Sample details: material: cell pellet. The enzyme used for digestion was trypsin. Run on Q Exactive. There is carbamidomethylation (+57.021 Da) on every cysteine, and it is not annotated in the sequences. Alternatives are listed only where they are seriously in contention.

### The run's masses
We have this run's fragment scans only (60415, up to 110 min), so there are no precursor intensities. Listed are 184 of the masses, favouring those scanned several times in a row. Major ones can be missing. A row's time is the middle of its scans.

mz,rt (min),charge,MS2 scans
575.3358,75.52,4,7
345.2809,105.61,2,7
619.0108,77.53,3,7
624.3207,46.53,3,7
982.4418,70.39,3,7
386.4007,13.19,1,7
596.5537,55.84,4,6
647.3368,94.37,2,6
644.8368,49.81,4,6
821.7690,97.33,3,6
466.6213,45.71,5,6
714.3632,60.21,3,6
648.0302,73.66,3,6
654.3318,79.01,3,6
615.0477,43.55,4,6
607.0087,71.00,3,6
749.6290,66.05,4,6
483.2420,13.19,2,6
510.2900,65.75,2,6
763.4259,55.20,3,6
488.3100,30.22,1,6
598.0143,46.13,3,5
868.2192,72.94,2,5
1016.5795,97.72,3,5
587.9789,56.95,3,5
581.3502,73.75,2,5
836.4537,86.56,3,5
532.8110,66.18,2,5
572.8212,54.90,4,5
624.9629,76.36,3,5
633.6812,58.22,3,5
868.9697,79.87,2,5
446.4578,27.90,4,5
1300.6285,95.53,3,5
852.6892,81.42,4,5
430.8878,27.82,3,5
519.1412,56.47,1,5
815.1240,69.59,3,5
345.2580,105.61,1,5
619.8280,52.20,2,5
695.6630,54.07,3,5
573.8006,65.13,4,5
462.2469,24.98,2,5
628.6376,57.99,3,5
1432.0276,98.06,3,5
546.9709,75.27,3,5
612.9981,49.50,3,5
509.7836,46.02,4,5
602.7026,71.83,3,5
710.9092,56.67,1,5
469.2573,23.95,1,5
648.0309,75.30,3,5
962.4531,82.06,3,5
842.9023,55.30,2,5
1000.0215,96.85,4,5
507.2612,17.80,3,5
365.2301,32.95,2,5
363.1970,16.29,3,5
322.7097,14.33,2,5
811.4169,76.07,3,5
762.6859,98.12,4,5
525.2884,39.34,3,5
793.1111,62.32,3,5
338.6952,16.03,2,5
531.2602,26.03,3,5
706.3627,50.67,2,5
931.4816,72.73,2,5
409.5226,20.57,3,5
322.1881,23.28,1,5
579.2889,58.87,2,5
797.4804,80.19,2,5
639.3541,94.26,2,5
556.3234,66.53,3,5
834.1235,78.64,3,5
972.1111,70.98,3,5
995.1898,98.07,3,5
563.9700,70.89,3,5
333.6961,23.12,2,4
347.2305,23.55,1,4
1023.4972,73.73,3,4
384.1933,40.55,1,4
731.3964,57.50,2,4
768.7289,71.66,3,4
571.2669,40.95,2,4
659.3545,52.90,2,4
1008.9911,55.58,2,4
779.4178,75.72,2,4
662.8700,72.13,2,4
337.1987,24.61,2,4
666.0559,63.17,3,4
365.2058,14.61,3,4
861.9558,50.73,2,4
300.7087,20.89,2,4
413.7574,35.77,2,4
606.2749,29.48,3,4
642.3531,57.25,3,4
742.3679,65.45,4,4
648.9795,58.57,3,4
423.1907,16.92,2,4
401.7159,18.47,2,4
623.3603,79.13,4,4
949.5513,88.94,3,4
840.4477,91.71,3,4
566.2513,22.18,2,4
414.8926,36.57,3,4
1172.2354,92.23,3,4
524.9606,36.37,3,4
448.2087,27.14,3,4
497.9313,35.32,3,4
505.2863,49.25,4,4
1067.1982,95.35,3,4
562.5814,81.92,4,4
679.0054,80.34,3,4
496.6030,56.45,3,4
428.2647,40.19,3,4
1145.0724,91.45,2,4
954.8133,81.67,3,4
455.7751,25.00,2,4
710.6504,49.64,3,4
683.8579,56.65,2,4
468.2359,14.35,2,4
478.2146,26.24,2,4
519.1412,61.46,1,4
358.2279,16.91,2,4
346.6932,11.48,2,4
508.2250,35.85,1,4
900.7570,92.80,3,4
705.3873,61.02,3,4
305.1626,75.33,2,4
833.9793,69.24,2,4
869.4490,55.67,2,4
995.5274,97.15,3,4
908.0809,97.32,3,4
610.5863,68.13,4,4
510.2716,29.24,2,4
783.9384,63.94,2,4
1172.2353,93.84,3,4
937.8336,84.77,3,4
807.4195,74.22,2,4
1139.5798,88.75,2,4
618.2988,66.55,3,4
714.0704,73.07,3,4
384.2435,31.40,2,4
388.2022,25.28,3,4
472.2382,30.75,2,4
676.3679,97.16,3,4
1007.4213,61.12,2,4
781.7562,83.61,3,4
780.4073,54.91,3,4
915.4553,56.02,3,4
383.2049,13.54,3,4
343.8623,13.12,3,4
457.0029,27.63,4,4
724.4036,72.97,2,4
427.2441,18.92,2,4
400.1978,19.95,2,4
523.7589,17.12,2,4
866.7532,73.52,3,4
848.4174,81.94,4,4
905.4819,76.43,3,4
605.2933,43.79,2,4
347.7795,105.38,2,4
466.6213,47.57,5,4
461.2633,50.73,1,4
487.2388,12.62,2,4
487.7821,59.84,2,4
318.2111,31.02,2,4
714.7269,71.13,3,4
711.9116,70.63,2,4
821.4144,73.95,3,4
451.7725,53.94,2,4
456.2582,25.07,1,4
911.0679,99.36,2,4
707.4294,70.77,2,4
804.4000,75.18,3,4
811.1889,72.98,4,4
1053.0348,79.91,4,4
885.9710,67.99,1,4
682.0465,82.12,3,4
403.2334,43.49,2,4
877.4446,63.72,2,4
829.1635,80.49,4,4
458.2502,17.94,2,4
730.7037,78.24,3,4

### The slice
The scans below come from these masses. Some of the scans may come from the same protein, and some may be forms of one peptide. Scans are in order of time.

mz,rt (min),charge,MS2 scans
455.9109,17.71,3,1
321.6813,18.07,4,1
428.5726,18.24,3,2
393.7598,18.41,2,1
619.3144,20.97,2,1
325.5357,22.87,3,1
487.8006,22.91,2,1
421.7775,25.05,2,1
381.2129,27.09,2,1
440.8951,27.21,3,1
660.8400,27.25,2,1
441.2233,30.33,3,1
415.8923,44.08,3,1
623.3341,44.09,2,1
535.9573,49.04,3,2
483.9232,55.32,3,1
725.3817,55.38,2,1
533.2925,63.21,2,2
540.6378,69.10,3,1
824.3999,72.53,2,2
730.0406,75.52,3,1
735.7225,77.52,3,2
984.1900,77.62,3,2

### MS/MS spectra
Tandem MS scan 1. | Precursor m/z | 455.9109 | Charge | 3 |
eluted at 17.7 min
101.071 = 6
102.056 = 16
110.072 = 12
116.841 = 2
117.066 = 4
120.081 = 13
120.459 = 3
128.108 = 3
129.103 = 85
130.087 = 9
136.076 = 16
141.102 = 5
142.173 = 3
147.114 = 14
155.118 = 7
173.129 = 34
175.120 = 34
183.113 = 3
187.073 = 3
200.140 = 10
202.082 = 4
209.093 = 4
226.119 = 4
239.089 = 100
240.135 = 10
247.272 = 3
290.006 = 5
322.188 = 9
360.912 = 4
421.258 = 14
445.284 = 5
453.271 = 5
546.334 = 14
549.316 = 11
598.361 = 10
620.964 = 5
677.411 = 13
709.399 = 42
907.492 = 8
Proposed peptide: KSGGETEKQVFR
Estimated confidence: 0.99
Alternatives: -
From: Histidine--tRNA ligase (hisS, A0AAE6M688, Treponema phagedenis)
Ion assignments:
* 175.120 = y1+
* 322.188 = y2+
* 421.258 = y3+
* 549.316 = y4+
* 677.411 = y5+
* 101.071 = Imm-Q
* 102.056 = Imm-E
* 120.081 = Imm-F

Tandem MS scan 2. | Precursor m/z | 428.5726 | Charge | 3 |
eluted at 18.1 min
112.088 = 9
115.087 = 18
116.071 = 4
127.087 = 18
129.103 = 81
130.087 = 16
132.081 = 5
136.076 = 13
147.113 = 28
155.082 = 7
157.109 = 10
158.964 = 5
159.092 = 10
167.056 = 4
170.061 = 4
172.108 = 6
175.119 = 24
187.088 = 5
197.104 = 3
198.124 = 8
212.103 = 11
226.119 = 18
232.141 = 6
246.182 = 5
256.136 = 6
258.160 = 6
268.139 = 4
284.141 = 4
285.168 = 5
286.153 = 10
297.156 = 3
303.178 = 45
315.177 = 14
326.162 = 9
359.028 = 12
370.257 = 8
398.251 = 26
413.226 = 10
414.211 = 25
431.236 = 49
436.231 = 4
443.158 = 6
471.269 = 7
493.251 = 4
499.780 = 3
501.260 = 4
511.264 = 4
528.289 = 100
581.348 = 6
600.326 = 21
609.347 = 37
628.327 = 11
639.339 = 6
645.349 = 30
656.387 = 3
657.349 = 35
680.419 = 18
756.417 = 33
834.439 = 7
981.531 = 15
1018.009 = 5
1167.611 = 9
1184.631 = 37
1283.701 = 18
Proposed peptide: VWRGEKPQAGR
Estimated confidence: 0.99
Alternatives: -
From: Histidine--tRNA ligase (hisS, A0AAE6M688, Treponema phagedenis)
Ion assignments:
* 175.119 = y1+
* 232.141 = y2+
* 303.178 = y3+
* 431.236 = y4+
* 528.289 = y5+
* 656.387 = y6+
* 499.780 = y9++
* 1184.631 = y10+
* 286.153 = b2+
* 628.327 = b5+
* 756.417 = b6+
* 981.531 = b8+
* 157.109 = y1-H2O+
* 285.168 = y3-H2O+
* 413.226 = y4-H2O+
* 414.211 = y4-NH3+
* 511.264 = y5-NH3+
* 256.136 = y5-NH3++
* 1167.611 = y10-NH3+
* 258.160 = a2+
* 600.326 = a5+
* 1283.701 = p+
* 198.124 = int PQ-CO
* 226.119 = int PQ
* 297.156 = int PQA
* 471.269 = int RGEK
* 112.088 = Imm-R-NH3
* 159.092 = Imm-W

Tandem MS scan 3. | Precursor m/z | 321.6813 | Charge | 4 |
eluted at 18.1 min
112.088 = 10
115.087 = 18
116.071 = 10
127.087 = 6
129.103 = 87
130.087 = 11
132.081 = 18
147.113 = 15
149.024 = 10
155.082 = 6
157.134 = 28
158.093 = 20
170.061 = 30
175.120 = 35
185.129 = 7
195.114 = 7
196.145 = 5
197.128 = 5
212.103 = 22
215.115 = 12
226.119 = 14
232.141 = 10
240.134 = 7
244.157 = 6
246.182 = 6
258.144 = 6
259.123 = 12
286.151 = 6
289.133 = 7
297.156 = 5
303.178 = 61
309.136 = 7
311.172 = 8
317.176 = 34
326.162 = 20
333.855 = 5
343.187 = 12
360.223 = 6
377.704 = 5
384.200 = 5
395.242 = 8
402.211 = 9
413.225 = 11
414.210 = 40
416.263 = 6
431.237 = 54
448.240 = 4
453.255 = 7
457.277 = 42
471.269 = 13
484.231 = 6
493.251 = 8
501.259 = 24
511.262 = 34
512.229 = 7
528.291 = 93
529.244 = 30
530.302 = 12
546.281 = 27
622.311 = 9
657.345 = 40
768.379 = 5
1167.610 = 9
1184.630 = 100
Same neutral mass as scan 2, in a different charge state and at about the same time. The peaks in common include scan 2's y1+, y2+, y3+, y4+, y5+ and y10+.
Proposed peptide: VWRGEKPQAGR
Estimated confidence: 0.99
Alternatives: -
From: Histidine--tRNA ligase (hisS, A0AAE6M688, Treponema phagedenis)
Ion assignments:
* 175.120 = y1+
* 232.141 = y2+
* 303.178 = y3+
* 431.237 = y4+
* 528.291 = y5+
* 1184.630 = y10+
* 158.093 = y1-NH3+
* 215.115 = y2-NH3+
* 413.225 = y4-H2O+
* 414.210 = y4-NH3+
* 511.262 = y5-NH3+
* 1167.610 = y10-NH3+
* 317.176 = p-H2O++++
* 226.119 = int PQ
* 240.134 = int EK-H2O
* 258.144 = int EK
* 297.156 = int PQA
* 343.187 = int WR
* 471.269 = int RGEK
* 112.088 = Imm-R-NH3

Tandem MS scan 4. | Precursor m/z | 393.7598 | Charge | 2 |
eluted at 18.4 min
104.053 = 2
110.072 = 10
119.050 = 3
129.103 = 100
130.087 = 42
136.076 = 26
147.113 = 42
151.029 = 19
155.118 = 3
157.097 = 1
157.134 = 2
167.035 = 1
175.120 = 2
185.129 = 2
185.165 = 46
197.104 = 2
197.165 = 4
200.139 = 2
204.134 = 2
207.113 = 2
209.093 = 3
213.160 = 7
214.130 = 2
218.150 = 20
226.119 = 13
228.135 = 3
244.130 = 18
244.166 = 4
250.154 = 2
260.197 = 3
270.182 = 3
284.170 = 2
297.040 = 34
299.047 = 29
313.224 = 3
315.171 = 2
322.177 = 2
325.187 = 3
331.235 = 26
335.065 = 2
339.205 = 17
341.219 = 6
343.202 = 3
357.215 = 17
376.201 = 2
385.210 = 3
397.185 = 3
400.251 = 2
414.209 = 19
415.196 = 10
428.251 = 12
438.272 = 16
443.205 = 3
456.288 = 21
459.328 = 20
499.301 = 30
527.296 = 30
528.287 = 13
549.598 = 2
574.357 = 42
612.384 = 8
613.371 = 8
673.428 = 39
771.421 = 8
Proposed peptide: IVDKLAK
Estimated confidence: 0.99
Alternatives: -
From: Histidine--tRNA ligase (hisS, A0AAE6M688, Treponema phagedenis)
Ion assignments:
* 147.113 = y1+
* 218.150 = y2+
* 331.235 = y3+
* 459.328 = y4+
* 574.357 = y5+
* 673.428 = y6+
* 213.160 = b2+
* 456.288 = b4+
* 129.103 = y1-H2O+
* 130.087 = y1-NH3+
* 200.139 = y2-H2O+
* 313.224 = y3-H2O+
* 438.272 = b4-H2O+
* 185.165 = a2+
* 357.215 = int DKL
* 428.251 = int DKLA

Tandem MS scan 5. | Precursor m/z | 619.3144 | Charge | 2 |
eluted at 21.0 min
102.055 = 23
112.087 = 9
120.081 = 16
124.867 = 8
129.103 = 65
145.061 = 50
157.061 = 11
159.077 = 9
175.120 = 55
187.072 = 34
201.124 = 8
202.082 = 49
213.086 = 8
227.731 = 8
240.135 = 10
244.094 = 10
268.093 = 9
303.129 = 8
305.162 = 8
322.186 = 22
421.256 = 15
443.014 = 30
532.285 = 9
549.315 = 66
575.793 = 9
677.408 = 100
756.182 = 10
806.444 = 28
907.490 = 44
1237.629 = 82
Against scan 1, the neutral mass is about 128.10 Da lighter. Recurring here: scan 1's y1+, y2+, y3+, y4+ and y5+.
Proposed peptide: SGGETEKQVFR
Estimated confidence: 0.99
Alternatives: -
From: Histidine--tRNA ligase (hisS, A0AAE6M688, Treponema phagedenis)
Ion assignments:
* 175.120 = y1+
* 322.186 = y2+
* 421.256 = y3+
* 549.315 = y4+
* 677.408 = y5+
* 806.444 = y6+
* 907.490 = y7+
* 575.793 = y10++
* 145.061 = b2+
* 202.082 = b3+
* 305.162 = y2-NH3+
* 532.285 = y4-NH3+
* 159.077 = int GE-CO
* 187.072 = int GE
* 244.094 = int GGE
* 102.055 = Imm-E
* 112.087 = Imm-R-NH3
* 120.081 = Imm-F

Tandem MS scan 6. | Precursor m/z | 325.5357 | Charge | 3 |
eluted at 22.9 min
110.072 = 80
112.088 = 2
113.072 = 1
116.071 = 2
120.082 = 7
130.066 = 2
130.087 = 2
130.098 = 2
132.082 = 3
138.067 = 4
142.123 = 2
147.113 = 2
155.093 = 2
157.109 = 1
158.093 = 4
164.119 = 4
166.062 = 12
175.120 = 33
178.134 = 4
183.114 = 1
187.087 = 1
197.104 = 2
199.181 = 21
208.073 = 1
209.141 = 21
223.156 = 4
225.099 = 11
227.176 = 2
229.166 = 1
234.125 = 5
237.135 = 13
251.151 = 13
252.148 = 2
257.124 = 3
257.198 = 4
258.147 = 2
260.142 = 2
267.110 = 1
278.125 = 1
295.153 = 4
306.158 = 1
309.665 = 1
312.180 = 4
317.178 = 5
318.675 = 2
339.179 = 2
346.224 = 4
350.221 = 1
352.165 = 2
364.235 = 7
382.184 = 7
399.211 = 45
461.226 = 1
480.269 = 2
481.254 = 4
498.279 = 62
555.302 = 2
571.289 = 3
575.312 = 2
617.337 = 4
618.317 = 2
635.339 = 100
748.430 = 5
Proposed peptide: ILIHVSHR
Estimated confidence: 0.99
Alternatives: -
From: Histidine--tRNA ligase (hisS, A0AAE6M688, Treponema phagedenis)
Ion assignments:
* 175.120 = y1+
* 312.180 = y2+
* 399.211 = y3+
* 498.279 = y4+
* 635.339 = y5+
* 748.430 = y6+
* 227.176 = b2+
* 157.109 = y1-H2O+
* 158.093 = y1-NH3+
* 295.153 = y2-NH3+
* 382.184 = y3-NH3+
* 480.269 = y4-H2O+
* 481.254 = y4-NH3+
* 618.317 = y5-NH3+
* 199.181 = a2+
* 197.104 = int SH-CO
* 209.141 = int HV-CO
* 223.156 = int IH-CO
* 225.099 = int SH
* 237.135 = int HV
* 251.151 = int IH
* 350.221 = int IHV
* 364.235 = int LIH
* 461.226 = int HVSH
* 110.072 = Imm-H
* 112.088 = Imm-R-NH3

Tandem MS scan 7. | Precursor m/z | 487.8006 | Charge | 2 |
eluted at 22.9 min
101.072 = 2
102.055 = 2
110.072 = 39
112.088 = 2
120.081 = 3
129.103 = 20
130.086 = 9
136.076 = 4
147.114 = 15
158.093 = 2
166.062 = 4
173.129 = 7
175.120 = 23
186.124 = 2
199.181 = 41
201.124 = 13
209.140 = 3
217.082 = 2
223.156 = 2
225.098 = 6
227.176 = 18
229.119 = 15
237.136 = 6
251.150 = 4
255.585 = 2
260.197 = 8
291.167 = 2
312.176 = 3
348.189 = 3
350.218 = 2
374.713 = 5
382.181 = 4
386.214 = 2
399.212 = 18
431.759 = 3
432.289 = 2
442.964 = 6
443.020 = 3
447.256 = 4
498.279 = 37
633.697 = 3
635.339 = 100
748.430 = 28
The same neutral mass as scan 6, at another charge and at about the same time. The peaks in common include that scan's b2+, y1+, y2+, y3+, y4+, y5+ and y6+.
Proposed peptide: ILIHVSHR
Estimated confidence: 0.99
Alternatives: -
From: Histidine--tRNA ligase (hisS, A0AAE6M688, Treponema phagedenis)
Ion assignments:
* 175.120 = y1+
* 312.176 = y2+
* 399.212 = y3+
* 498.279 = y4+
* 635.339 = y5+
* 748.430 = y6+
* 374.713 = y6++
* 227.176 = b2+
* 158.093 = y1-NH3+
* 382.181 = y3-NH3+
* 199.181 = a2+
* 209.140 = int HV-CO
* 223.156 = int IH-CO
* 225.098 = int SH
* 237.136 = int HV
* 251.150 = int IH
* 350.218 = int IHV
* 110.072 = Imm-H
* 112.088 = Imm-R-NH3

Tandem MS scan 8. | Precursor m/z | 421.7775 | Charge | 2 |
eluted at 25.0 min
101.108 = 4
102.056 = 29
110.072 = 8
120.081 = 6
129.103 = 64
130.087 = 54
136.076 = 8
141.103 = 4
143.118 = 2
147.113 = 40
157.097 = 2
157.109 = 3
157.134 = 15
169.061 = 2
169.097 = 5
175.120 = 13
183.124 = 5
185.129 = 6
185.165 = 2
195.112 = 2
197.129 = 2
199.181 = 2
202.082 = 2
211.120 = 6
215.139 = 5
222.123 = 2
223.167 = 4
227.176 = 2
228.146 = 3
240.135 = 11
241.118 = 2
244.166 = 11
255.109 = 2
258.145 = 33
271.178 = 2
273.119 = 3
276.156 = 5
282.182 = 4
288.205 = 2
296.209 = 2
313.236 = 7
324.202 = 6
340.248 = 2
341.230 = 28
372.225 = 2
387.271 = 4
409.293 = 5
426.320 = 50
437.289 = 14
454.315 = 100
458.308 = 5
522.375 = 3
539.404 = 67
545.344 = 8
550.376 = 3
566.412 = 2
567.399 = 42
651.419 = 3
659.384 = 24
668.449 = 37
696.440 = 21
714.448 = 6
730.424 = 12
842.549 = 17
Proposed peptide: RALLIEK
Estimated confidence: 0.99
Alternatives: -
From: Histidine--tRNA ligase (hisS, A0AAE6M688, Treponema phagedenis)
Ion assignments:
* 147.113 = y1+
* 276.156 = y2+
* 228.146 = b2+
* 341.230 = b3+
* 454.315 = b4+
* 567.399 = b5+
* 696.440 = b6+
* 129.103 = y1-H2O+
* 130.087 = y1-NH3+
* 258.145 = y2-H2O+
* 211.120 = b2-NH3+
* 324.202 = b3-NH3+
* 437.289 = b4-NH3+
* 550.376 = b5-NH3+
* 313.236 = a3+
* 426.320 = a4+
* 539.404 = a5+
* 668.449 = a6+
* 842.549 = p+
* 199.181 = int LL-CO
* 227.176 = int LL
* 101.108 = Imm-K
* 102.056 = Imm-E
Apparently also in the isolation window: LANSAVIR, charge 2, m/z 422.26; its peaks: y1+ 175.120, b2+ 185.129, y2+ 288.205, y3+ 387.271, y4+ 458.308, y5+ 545.344, y6+ 659.384, y7+ 730.424

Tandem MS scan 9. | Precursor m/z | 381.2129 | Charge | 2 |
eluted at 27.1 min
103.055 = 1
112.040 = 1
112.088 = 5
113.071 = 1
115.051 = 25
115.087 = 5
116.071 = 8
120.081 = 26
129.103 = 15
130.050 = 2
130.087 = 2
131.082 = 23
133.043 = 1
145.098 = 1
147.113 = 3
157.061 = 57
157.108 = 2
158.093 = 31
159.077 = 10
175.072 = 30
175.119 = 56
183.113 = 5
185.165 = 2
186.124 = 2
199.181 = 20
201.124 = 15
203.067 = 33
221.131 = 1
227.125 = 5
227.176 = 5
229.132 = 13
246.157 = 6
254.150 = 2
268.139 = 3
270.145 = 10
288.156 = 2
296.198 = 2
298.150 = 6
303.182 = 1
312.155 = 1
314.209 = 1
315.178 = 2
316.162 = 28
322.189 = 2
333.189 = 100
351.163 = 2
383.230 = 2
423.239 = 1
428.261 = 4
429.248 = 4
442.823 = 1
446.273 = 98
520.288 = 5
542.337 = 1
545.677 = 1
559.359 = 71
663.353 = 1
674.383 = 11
Proposed peptide: SDLISAR
Estimated confidence: 0.99
Alternatives: -
From: Histidine--tRNA ligase (hisS, A0AAE6M688, Treponema phagedenis)
Ion assignments:
* 175.119 = y1+
* 246.157 = y2+
* 333.189 = y3+
* 446.273 = y4+
* 559.359 = y5+
* 674.383 = y6+
* 203.067 = b2+
* 157.108 = y1-H2O+
* 158.093 = y1-NH3+
* 229.132 = y2-NH3+
* 315.178 = y3-H2O+
* 316.162 = y3-NH3+
* 428.261 = y4-H2O+
* 429.248 = y4-NH3+
* 542.337 = y5-NH3+
* 175.072 = a2+
* 288.156 = a3+
* 131.082 = int SA-CO
* 159.077 = int SA
* 183.113 = int IS-H2O
* 199.181 = int LI-CO
* 201.124 = int IS
* 227.176 = int LI
* 296.198 = int LIS-H2O
* 314.209 = int LIS
* 112.088 = Imm-R-NH3

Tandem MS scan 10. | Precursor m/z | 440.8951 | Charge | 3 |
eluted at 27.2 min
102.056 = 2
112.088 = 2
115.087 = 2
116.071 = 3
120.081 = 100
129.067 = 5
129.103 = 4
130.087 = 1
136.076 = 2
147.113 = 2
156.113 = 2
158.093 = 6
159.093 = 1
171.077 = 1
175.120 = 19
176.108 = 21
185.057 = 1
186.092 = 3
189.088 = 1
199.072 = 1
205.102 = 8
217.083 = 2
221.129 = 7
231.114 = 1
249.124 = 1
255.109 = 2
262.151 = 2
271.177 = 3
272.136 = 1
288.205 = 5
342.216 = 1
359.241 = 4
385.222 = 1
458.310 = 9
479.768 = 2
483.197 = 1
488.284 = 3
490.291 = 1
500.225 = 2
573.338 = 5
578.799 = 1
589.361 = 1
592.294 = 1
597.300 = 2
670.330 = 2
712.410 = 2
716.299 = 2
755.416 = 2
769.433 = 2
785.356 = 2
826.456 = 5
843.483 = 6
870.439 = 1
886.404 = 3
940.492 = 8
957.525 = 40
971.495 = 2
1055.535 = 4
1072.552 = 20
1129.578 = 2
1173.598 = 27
Proposed peptide: FTDNGGRDVALR
Estimated confidence: 0.99
Alternatives: -
From: Histidine--tRNA ligase (hisS, A0AAE6M688, Treponema phagedenis)
Ion assignments:
* 175.120 = y1+
* 288.205 = y2+
* 359.241 = y3+
* 458.310 = y4+
* 573.338 = y5+
* 843.483 = y8+
* 957.525 = y9+
* 1072.552 = y10+
* 1173.598 = y11+
* 249.124 = b2+
* 158.093 = y1-NH3+
* 271.177 = y2-NH3+
* 342.216 = y3-NH3+
* 712.410 = y6-NH3+
* 769.433 = y7-NH3+
* 385.222 = y7-NH3++
* 826.456 = y8-NH3+
* 940.492 = y9-NH3+
* 1055.535 = y10-NH3+
* 231.114 = b2-H2O+
* 221.129 = a2+
* 189.088 = int TD-CO
* 199.072 = int TD-H2O
* 217.083 = int TD
* 272.136 = int RD
* 112.088 = Imm-R-NH3
* 120.081 = Imm-F

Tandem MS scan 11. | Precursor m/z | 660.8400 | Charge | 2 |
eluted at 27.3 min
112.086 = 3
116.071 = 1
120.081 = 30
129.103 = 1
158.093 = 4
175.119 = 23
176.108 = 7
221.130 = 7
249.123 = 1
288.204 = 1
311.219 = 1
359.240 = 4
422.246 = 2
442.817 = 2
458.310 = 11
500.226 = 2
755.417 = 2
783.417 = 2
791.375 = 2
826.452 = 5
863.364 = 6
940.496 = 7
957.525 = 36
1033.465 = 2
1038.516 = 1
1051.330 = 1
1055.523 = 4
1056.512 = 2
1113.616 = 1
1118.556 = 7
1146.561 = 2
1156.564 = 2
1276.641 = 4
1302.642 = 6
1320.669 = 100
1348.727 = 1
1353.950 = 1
The same neutral mass as scan 10, at another charge and at about the same time. The peaks in common include scan 10's b2+, y1+, y2+, y3+, y4+ and y9+.
Proposed peptide: FTDNGGRDVALR
Estimated confidence: 0.99
Alternatives: -
From: Histidine--tRNA ligase (hisS, A0AAE6M688, Treponema phagedenis)
Ion assignments:
* 175.119 = y1+
* 288.204 = y2+
* 359.240 = y3+
* 458.310 = y4+
* 422.246 = y8++
* 957.525 = y9+
* 249.123 = b2+
* 863.364 = b8+
* 1033.465 = b10+
* 1146.561 = b11+
* 158.093 = y1-NH3+
* 826.452 = y8-NH3+
* 940.496 = y9-NH3+
* 1055.523 = y10-NH3+
* 1156.564 = y11-NH3+
* 221.130 = a2+
* 1118.556 = a11+
* 1320.669 = p+
* 112.086 = Imm-R-NH3
* 120.081 = Imm-F

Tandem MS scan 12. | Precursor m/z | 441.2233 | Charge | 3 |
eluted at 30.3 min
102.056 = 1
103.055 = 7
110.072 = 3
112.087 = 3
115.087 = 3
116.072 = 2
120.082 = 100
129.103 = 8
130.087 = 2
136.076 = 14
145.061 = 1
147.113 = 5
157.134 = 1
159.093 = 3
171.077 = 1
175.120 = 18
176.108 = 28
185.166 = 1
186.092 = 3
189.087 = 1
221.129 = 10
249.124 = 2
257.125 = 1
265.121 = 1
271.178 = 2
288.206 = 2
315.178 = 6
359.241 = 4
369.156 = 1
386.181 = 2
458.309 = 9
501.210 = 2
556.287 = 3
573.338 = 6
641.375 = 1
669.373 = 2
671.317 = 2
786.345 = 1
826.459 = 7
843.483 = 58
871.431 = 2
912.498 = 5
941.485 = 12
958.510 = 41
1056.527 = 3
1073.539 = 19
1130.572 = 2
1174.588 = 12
Against scan 11, the neutral mass is about 0.98 Da heavier. Shared peaks include scan 11's b2+, y1+, y2+, y3+ and y4+. Moved by the same mass: that scan's y9+ to 958.510.
Proposed peptide: FTDN[Deamidated]GGRDVALR
Estimated confidence: 0.99
Alternatives: -
From: Histidine--tRNA ligase (hisS, A0AAE6M688, Treponema phagedenis)
Ion assignments:
* 175.120 = y1+
* 288.206 = y2+
* 359.241 = y3+
* 458.309 = y4+
* 573.338 = y5+
* 843.483 = y8+
* 958.510 = y9+
* 1073.539 = y10+
* 1174.588 = y11+
* 249.124 = b2+
* 271.178 = y2-NH3+
* 826.459 = y8-NH3+
* 941.485 = y9-NH3+
* 221.129 = a2+
* 386.181 = int N[Deamidated]GGR
* 112.087 = Imm-R-NH3
* 120.082 = Imm-F

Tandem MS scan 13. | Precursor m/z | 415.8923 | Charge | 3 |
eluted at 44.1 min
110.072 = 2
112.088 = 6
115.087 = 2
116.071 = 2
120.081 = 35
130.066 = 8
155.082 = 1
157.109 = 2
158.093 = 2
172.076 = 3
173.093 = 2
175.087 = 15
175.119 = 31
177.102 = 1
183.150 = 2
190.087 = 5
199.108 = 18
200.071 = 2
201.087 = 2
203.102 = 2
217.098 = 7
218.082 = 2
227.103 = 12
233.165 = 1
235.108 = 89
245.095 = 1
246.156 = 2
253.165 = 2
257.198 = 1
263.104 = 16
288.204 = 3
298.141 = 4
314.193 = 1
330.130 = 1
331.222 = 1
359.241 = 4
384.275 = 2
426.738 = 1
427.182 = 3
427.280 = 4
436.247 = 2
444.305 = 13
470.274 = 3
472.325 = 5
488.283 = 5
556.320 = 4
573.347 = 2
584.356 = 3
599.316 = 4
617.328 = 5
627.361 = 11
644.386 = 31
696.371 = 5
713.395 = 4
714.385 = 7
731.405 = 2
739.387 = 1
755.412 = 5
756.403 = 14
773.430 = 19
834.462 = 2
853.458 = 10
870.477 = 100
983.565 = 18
Proposed peptide: DFLPEAEIRR
Estimated confidence: 0.99
Alternatives: -
From: Histidine--tRNA ligase (hisS, A0AAE6M688, Treponema phagedenis)
Ion assignments:
* 175.119 = y1+
* 331.222 = y2+
* 444.305 = y3+
* 573.347 = y4+
* 644.386 = y5+
* 773.430 = y6+
* 870.477 = y7+
* 983.565 = y8+
* 263.104 = b2+
* 157.109 = y1-H2O+
* 158.093 = y1-NH3+
* 314.193 = y2-NH3+
* 427.280 = y3-NH3+
* 556.320 = y4-NH3+
* 627.361 = y5-NH3+
* 755.412 = y6-H2O+
* 756.403 = y6-NH3+
* 853.458 = y7-NH3+
* 426.738 = y7-H2O++
* 245.095 = b2-H2O+
* 235.108 = a2+
* 173.093 = int EA-CO
* 199.108 = int PE-CO
* 201.087 = int EA
* 227.103 = int PE
* 298.141 = int PEA
* 330.130 = int EAE
* 427.182 = int PEAE
* 470.274 = int AEIR
* 696.371 = int PEAEIR
* 112.088 = Imm-R-NH3
* 120.081 = Imm-F

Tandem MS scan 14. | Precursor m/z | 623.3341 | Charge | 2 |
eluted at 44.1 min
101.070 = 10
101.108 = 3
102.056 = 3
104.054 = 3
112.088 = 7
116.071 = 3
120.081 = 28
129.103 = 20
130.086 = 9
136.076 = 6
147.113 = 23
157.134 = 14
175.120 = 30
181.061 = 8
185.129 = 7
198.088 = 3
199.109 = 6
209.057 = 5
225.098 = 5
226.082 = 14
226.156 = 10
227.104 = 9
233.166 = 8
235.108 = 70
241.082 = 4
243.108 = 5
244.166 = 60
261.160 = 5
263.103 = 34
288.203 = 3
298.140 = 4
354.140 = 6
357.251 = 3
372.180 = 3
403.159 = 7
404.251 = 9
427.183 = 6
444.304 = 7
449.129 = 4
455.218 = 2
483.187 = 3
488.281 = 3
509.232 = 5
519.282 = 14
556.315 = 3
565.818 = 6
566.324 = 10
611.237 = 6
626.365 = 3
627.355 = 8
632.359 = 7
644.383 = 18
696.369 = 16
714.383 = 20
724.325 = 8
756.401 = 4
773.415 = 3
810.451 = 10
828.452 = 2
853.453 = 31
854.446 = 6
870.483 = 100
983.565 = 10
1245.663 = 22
The same neutral mass as scan 13, at another charge and at about the same time. Recurring here: that scan's b2+, y1+, y3+, y5+, y6+, y7+ and y8+.
Proposed peptide: DFLPEAEIRR
Estimated confidence: 0.99
Alternatives: -
From: Histidine--tRNA ligase (hisS, A0AAE6M688, Treponema phagedenis)
Ion assignments:
* 175.120 = y1+
* 444.304 = y3+
* 644.383 = y5+
* 773.415 = y6+
* 870.483 = y7+
* 983.565 = y8+
* 565.818 = y9++
* 263.103 = b2+
* 556.315 = y4-NH3+
* 626.365 = y5-H2O+
* 627.355 = y5-NH3+
* 756.401 = y6-NH3+
* 853.453 = y7-NH3+
* 235.108 = a2+
* 1245.663 = p+
* 199.109 = int PE-CO
* 227.104 = int PE
* 233.166 = int FL-CO
* 261.160 = int FL
* 298.140 = int PEA
* 427.183 = int PEAE
* 696.369 = int PEAEIR
* 102.056 = Imm-E
* 112.088 = Imm-R-NH3
* 120.081 = Imm-F

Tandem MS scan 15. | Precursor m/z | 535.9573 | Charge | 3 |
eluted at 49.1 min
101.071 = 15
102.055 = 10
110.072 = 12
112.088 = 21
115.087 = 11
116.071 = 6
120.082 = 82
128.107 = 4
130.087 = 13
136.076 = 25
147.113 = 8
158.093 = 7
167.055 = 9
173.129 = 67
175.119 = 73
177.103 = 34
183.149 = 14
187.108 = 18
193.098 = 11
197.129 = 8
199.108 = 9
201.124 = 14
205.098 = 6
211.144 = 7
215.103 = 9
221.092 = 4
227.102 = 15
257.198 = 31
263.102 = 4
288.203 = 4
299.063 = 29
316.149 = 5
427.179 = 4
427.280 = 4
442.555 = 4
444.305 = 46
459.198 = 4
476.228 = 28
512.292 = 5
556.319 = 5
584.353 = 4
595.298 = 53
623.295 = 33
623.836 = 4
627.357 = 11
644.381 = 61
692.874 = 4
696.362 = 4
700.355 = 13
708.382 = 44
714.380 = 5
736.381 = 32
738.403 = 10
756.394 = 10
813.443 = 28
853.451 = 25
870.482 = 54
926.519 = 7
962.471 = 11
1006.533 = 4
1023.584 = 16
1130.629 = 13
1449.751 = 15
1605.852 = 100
Against scan 13, the neutral mass is about 360.20 Da heavier. Shared peaks include scan 13's y1+, y3+, y5+ and y7+. Moved by the same mass: that scan's b2+ to 623.295 (b5+ here).
Proposed peptide: GFRDFLPEAEIRR
Estimated confidence: 0.99
Alternatives: -
From: Histidine--tRNA ligase (hisS, A0AAE6M688, Treponema phagedenis)
Ion assignments:
* 175.119 = y1+
* 444.305 = y3+
* 644.381 = y5+
* 870.482 = y7+
* 1130.629 = y9+
* 205.098 = b2+
* 476.228 = b4+
* 623.295 = b5+
* 736.381 = b6+
* 962.471 = b8+
* 158.093 = y1-NH3+
* 427.280 = y3-NH3+
* 556.319 = y4-NH3+
* 627.357 = y5-NH3+
* 756.394 = y6-NH3+
* 853.451 = y7-NH3+
* 692.874 = y11-NH3++
* 459.198 = b4-NH3+
* 177.103 = a2+
* 595.298 = a5+
* 708.382 = a6+
* 1605.852 = p+
* 183.149 = int LP-CO
* 199.108 = int PE-CO
* 211.144 = int LP
* 227.102 = int PE
* 263.102 = int DF
* 102.055 = Imm-E
* 112.088 = Imm-R-NH3
* 120.082 = Imm-F

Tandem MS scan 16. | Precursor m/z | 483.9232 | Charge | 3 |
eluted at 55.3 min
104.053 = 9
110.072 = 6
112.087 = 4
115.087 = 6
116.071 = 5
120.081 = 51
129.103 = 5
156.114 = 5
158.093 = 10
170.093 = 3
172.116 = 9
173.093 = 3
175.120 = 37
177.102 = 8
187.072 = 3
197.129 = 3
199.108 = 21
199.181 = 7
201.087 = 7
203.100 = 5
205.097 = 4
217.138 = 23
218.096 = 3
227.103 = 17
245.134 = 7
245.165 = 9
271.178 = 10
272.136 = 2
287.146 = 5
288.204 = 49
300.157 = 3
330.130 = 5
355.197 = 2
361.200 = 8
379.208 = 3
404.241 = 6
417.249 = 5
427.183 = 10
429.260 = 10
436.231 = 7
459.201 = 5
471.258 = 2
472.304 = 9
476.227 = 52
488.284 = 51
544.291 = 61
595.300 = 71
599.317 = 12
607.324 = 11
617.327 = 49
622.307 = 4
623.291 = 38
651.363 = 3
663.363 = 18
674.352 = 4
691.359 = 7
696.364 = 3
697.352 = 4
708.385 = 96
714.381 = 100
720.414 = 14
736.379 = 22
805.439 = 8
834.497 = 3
Relative to scan 15, this peptide measures about 156.10 Da lighter. The peaks in common include that scan's b2+, b4+, b5+, b6+ and y1+. Shifted by that mass: that scan's y3+ to 288.204 (y2+ here), y5+ to 488.284 (y4+ here), y7+ to 714.381 (y6+ here).
Proposed peptide: GFRDFLPEAEIR
Estimated confidence: 0.99
Alternatives: -
From: Histidine--tRNA ligase (hisS, A0AAE6M688, Treponema phagedenis)
Ion assignments:
* 175.120 = y1+
* 288.204 = y2+
* 417.249 = y3+
* 488.284 = y4+
* 617.327 = y5+
* 714.381 = y6+
* 205.097 = b2+
* 361.200 = b3+
* 476.227 = b4+
* 623.291 = b5+
* 736.379 = b6+
* 158.093 = y1-NH3+
* 271.178 = y2-NH3+
* 471.258 = y4-NH3+
* 599.317 = y5-H2O+
* 696.364 = y6-H2O+
* 697.352 = y6-NH3+
* 459.201 = b4-NH3+
* 177.102 = a2+
* 595.300 = a5+
* 708.385 = a6+
* 173.093 = int EA-CO
* 199.108 = int PE-CO
* 201.087 = int EA
* 227.103 = int PE
* 272.136 = int RD
* 330.130 = int EAE
* 427.183 = int PEAE
* 112.087 = Imm-R-NH3
* 120.081 = Imm-F

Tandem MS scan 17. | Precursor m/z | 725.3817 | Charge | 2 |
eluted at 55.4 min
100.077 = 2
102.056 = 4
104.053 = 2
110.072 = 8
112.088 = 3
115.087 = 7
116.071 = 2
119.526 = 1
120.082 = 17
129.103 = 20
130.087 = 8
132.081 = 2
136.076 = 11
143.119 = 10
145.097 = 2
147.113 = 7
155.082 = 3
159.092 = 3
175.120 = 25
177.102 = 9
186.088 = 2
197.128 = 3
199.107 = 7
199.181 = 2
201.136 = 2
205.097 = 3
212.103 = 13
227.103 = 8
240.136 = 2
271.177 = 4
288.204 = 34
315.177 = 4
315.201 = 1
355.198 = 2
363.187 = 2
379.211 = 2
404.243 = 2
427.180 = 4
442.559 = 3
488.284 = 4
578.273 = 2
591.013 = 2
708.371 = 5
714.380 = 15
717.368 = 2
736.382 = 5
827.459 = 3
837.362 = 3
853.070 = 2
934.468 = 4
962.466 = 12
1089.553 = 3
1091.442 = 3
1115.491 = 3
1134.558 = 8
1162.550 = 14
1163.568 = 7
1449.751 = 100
Same neutral mass as scan 16, at another charge and at about the same time. Recurring here: scan 16's b2+, b6+, y1+, y2+, y4+ and y6+.
Proposed peptide: GFRDFLPEAEIR
Estimated confidence: 0.99
Alternatives: -
From: Histidine--tRNA ligase (hisS, A0AAE6M688, Treponema phagedenis)
Ion assignments:
* 175.120 = y1+
* 288.204 = y2+
* 488.284 = y4+
* 714.380 = y6+
* 827.459 = y7+
* 1089.553 = y9+
* 205.097 = b2+
* 736.382 = b6+
* 962.466 = b8+
* 1162.550 = b10+
* 271.177 = y2-NH3+
* 177.102 = a2+
* 1134.558 = a10+
* 1449.751 = p+
* 427.180 = int PEAE
* 102.056 = Imm-E
* 112.088 = Imm-R-NH3
* 120.082 = Imm-F

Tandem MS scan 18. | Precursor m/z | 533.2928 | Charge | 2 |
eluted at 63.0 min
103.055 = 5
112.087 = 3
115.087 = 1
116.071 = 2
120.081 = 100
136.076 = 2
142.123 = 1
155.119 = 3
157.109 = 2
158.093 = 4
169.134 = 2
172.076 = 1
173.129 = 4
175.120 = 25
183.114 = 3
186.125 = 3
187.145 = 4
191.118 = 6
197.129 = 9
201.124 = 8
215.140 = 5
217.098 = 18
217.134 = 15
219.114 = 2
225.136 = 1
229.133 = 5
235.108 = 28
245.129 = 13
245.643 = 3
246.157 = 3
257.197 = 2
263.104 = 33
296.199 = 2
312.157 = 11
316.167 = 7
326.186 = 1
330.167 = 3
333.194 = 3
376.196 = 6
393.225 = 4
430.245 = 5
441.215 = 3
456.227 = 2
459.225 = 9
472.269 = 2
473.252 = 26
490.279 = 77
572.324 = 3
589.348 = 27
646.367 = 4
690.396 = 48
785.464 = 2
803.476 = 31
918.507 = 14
Proposed peptide: FDLTVPFAR
Estimated confidence: 0.99
Alternatives: -
From: Histidine--tRNA ligase (hisS, A0AAE6M688, Treponema phagedenis)
Ion assignments:
* 175.120 = y1+
* 246.157 = y2+
* 393.225 = y3+
* 490.279 = y4+
* 245.643 = y4++
* 589.348 = y5+
* 690.396 = y6+
* 803.476 = y7+
* 918.507 = y8+
* 263.104 = b2+
* 157.109 = y1-H2O+
* 158.093 = y1-NH3+
* 229.133 = y2-NH3+
* 376.196 = y3-NH3+
* 472.269 = y4-H2O+
* 473.252 = y4-NH3+
* 572.324 = y5-NH3+
* 785.464 = y7-H2O+
* 459.225 = b4-H2O+
* 235.108 = a2+
* 169.134 = int VP-CO
* 173.129 = int TV-CO
* 183.114 = int TV-H2O
* 187.145 = int LT-CO
* 191.118 = int FA-CO
* 197.129 = int VP
* 201.124 = int TV
* 215.140 = int LT
* 217.134 = int PF-CO
* 219.114 = int FA
* 245.129 = int PF
* 312.157 = int DLT-H2O
* 316.167 = int PFA
* 330.167 = int DLT
* 112.087 = Imm-R-NH3
* 120.081 = Imm-F

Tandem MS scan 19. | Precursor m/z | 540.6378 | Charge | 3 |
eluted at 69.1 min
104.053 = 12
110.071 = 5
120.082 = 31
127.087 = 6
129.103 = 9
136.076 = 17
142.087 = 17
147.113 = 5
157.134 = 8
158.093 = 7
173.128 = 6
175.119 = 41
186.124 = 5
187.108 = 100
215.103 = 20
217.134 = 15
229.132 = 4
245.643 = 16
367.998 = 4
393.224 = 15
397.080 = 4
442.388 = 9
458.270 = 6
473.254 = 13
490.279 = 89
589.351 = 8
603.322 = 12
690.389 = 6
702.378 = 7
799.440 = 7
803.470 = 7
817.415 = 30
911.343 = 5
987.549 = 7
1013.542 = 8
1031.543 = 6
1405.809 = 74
Relative to scan 18, the neutral mass is about 554.32 Da heavier. Shared peaks include scan 18's y1+, y3+, y4+, y4++, y5+, y6+ and y7+. Shifted by that mass: that scan's b2+ to 817.415 (b7+ here).
Proposed peptide: DVALRFDLTVPFAR
Estimated confidence: 0.99
Alternatives: -
From: Histidine--tRNA ligase (hisS, A0AAE6M688, Treponema phagedenis)
Ion assignments:
* 175.119 = y1+
* 393.224 = y3+
* 490.279 = y4+
* 245.643 = y4++
* 589.351 = y5+
* 690.389 = y6+
* 803.470 = y7+
* 1405.809 = y12+
* 215.103 = b2+
* 817.415 = b7+
* 1031.543 = b9+
* 158.093 = y1-NH3+
* 229.132 = y2-NH3+
* 473.254 = y4-NH3+
* 1013.542 = b9-H2O+
* 187.108 = a2+
* 120.082 = Imm-F

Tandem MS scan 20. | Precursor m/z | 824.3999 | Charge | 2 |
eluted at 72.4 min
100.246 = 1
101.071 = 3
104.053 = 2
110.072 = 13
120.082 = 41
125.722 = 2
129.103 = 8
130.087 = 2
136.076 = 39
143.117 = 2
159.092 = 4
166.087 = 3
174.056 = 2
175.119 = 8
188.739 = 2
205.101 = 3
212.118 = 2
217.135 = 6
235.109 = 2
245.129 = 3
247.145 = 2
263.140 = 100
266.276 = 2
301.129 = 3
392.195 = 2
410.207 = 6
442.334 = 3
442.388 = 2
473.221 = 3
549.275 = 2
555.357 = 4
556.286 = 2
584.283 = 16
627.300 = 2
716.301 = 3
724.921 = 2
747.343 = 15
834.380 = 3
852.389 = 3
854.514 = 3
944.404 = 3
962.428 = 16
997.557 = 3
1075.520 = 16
Proposed peptide: FVAEHYSQLYFPF
Estimated confidence: 0.99
Alternatives: -
From: Histidine--tRNA ligase (hisS, A0AAE6M688, Treponema phagedenis)
Ion assignments:
* 166.087 = y1+
* 263.140 = y2+
* 410.207 = y3+
* 247.145 = b2+
* 584.283 = b5+
* 747.343 = b6+
* 834.380 = b7+
* 962.428 = b8+
* 1075.520 = b9+
* 245.129 = y2-H2O+
* 392.195 = y3-H2O+
* 556.286 = a5+
* 301.129 = int HY
* 101.071 = Imm-Q
* 110.072 = Imm-H
* 120.082 = Imm-F
* 136.076 = Imm-Y

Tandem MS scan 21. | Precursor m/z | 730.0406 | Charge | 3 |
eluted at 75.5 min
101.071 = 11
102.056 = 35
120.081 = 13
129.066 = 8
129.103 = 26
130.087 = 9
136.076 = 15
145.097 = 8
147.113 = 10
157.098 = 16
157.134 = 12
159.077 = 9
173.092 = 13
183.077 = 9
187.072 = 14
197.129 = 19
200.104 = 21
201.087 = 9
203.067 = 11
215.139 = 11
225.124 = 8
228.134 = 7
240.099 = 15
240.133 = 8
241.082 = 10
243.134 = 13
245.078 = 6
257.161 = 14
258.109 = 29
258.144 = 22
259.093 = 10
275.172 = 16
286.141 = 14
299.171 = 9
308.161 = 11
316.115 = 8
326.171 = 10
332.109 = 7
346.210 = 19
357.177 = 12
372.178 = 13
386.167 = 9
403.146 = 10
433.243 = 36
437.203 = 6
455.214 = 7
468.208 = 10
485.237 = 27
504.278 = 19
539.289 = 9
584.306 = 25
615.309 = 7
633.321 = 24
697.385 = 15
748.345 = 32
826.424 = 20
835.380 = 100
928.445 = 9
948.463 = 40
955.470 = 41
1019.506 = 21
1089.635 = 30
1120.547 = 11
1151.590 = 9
Proposed peptide: VGEAQVLEELTALSDEASAQK
Estimated confidence: 0.99
Alternatives: -
From: Histidine--tRNA ligase (hisS, A0AAE6M688, Treponema phagedenis)
Ion assignments:
* 147.113 = y1+
* 275.172 = y2+
* 346.210 = y3+
* 433.243 = y4+
* 504.278 = y5+
* 633.321 = y6+
* 748.345 = y7+
* 835.380 = y8+
* 948.463 = y9+
* 1019.506 = y10+
* 1120.547 = y11+
* 157.098 = b2+
* 286.141 = b3+
* 357.177 = b4+
* 485.237 = b5+
* 584.306 = b6+
* 697.385 = b7+
* 826.424 = b8+
* 955.470 = b9+
* 130.087 = y1-NH3+
* 257.161 = y2-H2O+
* 615.309 = y6-H2O+
* 308.161 = y6-H2O++
* 468.208 = b5-NH3+
* 1151.590 = b11-H2O+
* 129.103 = a2+
* 258.144 = a3+
* 145.097 = int TA-CO
* 159.077 = int AS
* 173.092 = int TA
* 183.077 = int EA-H2O
* 187.072 = int GE
* 197.129 = int LT-H2O
* 200.104 = int AQ
* 201.087 = int EA
* 203.067 = int SD
* 215.139 = int LT
* 225.124 = int LE-H2O
* 228.134 = int QV
* 240.099 = int GEA-H2O
* 241.082 = int EE-H2O
* 243.134 = int LE
* 245.078 = int DE
* 258.109 = int GEA
* 259.093 = int EE
* 299.171 = int AQV
* 316.115 = int DEA
* 332.109 = int SDE
* 372.178 = int LEE
* 386.167 = int GEAQ
* 403.146 = int SDEA
* 101.071 = Imm-Q
* 102.056 = Imm-E

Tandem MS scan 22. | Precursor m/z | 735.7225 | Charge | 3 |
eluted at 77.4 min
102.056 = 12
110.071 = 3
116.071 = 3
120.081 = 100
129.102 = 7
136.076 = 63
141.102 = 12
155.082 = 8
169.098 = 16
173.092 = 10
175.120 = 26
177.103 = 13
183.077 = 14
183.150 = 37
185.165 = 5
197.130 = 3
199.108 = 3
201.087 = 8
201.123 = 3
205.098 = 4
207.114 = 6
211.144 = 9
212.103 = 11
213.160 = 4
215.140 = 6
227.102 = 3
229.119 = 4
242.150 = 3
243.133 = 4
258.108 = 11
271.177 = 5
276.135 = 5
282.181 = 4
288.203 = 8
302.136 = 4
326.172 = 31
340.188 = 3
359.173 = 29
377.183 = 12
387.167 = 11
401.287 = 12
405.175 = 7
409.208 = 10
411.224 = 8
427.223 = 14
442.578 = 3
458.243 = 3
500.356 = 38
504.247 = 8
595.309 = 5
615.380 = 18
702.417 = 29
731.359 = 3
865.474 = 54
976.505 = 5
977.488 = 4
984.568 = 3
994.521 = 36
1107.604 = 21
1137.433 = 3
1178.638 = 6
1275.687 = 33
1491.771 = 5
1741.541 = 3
Proposed peptide: EAGFVPIDTPALEYSDVLLR
Estimated confidence: 0.99
Alternatives: -
From: Histidine--tRNA ligase (hisS, A0AAE6M688, Treponema phagedenis)
Ion assignments:
* 175.120 = y1+
* 288.203 = y2+
* 401.287 = y3+
* 500.356 = y4+
* 615.380 = y5+
* 702.417 = y6+
* 865.474 = y7+
* 994.521 = y8+
* 1107.604 = y9+
* 1178.638 = y10+
* 1275.687 = y11+
* 1491.771 = y13+
* 201.087 = b2+
* 258.108 = b3+
* 405.175 = b4+
* 504.247 = b5+
* 271.177 = y2-NH3+
* 976.505 = y8-H2O+
* 977.488 = y8-NH3+
* 183.077 = b2-H2O+
* 387.167 = b4-H2O+
* 102.056 = a1+
* 173.092 = a2+
* 377.183 = a4+
* 141.102 = int PA-CO
* 169.098 = int PA
* 177.103 = int GF-CO
* 183.150 = int PI-CO
* 185.165 = int VL-CO
* 197.130 = int VP
* 199.108 = int TP
* 201.123 = int ID-CO
* 205.098 = int GF
* 211.144 = int PI
* 213.160 = int VL
* 215.140 = int LE-CO
* 229.119 = int ID
* 243.133 = int LE
* 276.135 = int AGF
* 282.181 = int PAL
* 302.136 = int SDV
* 326.172 = int PID
* 411.224 = int PALE
* 595.309 = int PIDTPA
* 120.081 = Imm-F
* 136.076 = Imm-Y

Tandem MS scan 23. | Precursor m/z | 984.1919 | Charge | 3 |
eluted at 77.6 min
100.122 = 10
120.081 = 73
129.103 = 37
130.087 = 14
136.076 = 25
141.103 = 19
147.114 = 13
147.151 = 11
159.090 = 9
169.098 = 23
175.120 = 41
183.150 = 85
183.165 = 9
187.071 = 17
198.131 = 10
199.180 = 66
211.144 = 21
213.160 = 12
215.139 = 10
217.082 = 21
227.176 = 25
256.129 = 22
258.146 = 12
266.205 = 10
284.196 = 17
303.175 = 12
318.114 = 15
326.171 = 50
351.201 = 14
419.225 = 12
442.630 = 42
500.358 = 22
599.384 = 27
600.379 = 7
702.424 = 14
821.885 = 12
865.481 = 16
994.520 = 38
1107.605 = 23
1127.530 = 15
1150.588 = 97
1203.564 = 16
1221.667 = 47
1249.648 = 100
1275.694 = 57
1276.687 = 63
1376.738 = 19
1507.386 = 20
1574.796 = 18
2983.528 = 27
Relative to scan 22, this peptide measures about 745.41 Da heavier. The peaks in common include scan 22's y1+, y4+, y6+, y7+, y8+, y9+ and y11+. Shifted by that mass: scan 22's b4+ to 1150.588 (b10+ here), b5+ to 1249.648 (b11+ here).
Proposed peptide: LTEVFREAGFVPIDTPALEYSDVLLR
Estimated confidence: 0.90
Alternatives: -
From: Histidine--tRNA ligase (hisS, A0AAE6M688, Treponema phagedenis)
Ion assignments:
* 175.120 = y1+
* 500.358 = y4+
* 702.424 = y6+
* 865.481 = y7+
* 994.520 = y8+
* 1107.605 = y9+
* 1275.694 = y11+
* 1376.738 = y12+
* 215.139 = b2+
* 1150.588 = b10+
* 1249.648 = b11+
* 1574.796 = b14+
* 326.171 = b3-H2O+
* 1221.667 = a11+
* 141.103 = int PA-CO
* 169.098 = int PA
* 183.150 = int PI-CO
* 199.180 = int LL-CO
* 211.144 = int PI
* 213.160 = int VL
* 217.082 = int DT
* 227.176 = int LL
* 120.081 = Imm-F
* 136.076 = Imm-Y
* 1276.687 = y11+ M+1

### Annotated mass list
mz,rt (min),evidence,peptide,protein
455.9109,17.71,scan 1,KSGGETEKQVFR,hisS
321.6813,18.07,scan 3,VWRGEKPQAGR,hisS
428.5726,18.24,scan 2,VWRGEKPQAGR,hisS
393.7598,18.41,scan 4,IVDKLAK,hisS
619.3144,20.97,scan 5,SGGETEKQVFR,hisS
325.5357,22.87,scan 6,ILIHVSHR,hisS
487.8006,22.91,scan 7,ILIHVSHR,hisS
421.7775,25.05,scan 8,RALLIEK,hisS
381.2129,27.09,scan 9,SDLISAR,hisS
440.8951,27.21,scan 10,FTDNGGRDVALR,hisS
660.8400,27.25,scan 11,FTDNGGRDVALR,hisS
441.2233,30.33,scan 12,FTDN[Deamidated]GGRDVALR,hisS
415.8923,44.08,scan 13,DFLPEAEIRR,hisS
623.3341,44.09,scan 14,DFLPEAEIRR,hisS
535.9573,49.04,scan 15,GFRDFLPEAEIRR,hisS
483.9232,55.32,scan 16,GFRDFLPEAEIR,hisS
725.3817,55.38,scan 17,GFRDFLPEAEIR,hisS
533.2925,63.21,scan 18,FDLTVPFAR,hisS
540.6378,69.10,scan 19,DVALRFDLTVPFAR,hisS
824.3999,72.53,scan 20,FVAEHYSQLYFPF,hisS
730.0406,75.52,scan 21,VGEAQVLEELTALSDEASAQK,hisS
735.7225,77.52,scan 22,EAGFVPIDTPALEYSDVLLR,hisS
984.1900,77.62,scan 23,LTEVFREAGFVPIDTPALEYSDVLLR,hisS

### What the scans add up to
- Scans 1, 2, 3, 4, 5, 6, 7, 8, 9, 10, 11, 12, 13, 14, 15, 16, 17, 18, 19, 20, 21, 22 and 23: 17 peptides of Histidine--tRNA ligase (hisS, A0AAE6M688, Treponema phagedenis). These scans cover residues 2-8, 12-102, 110-120, 159-166 and 188-215 of its 442 residues.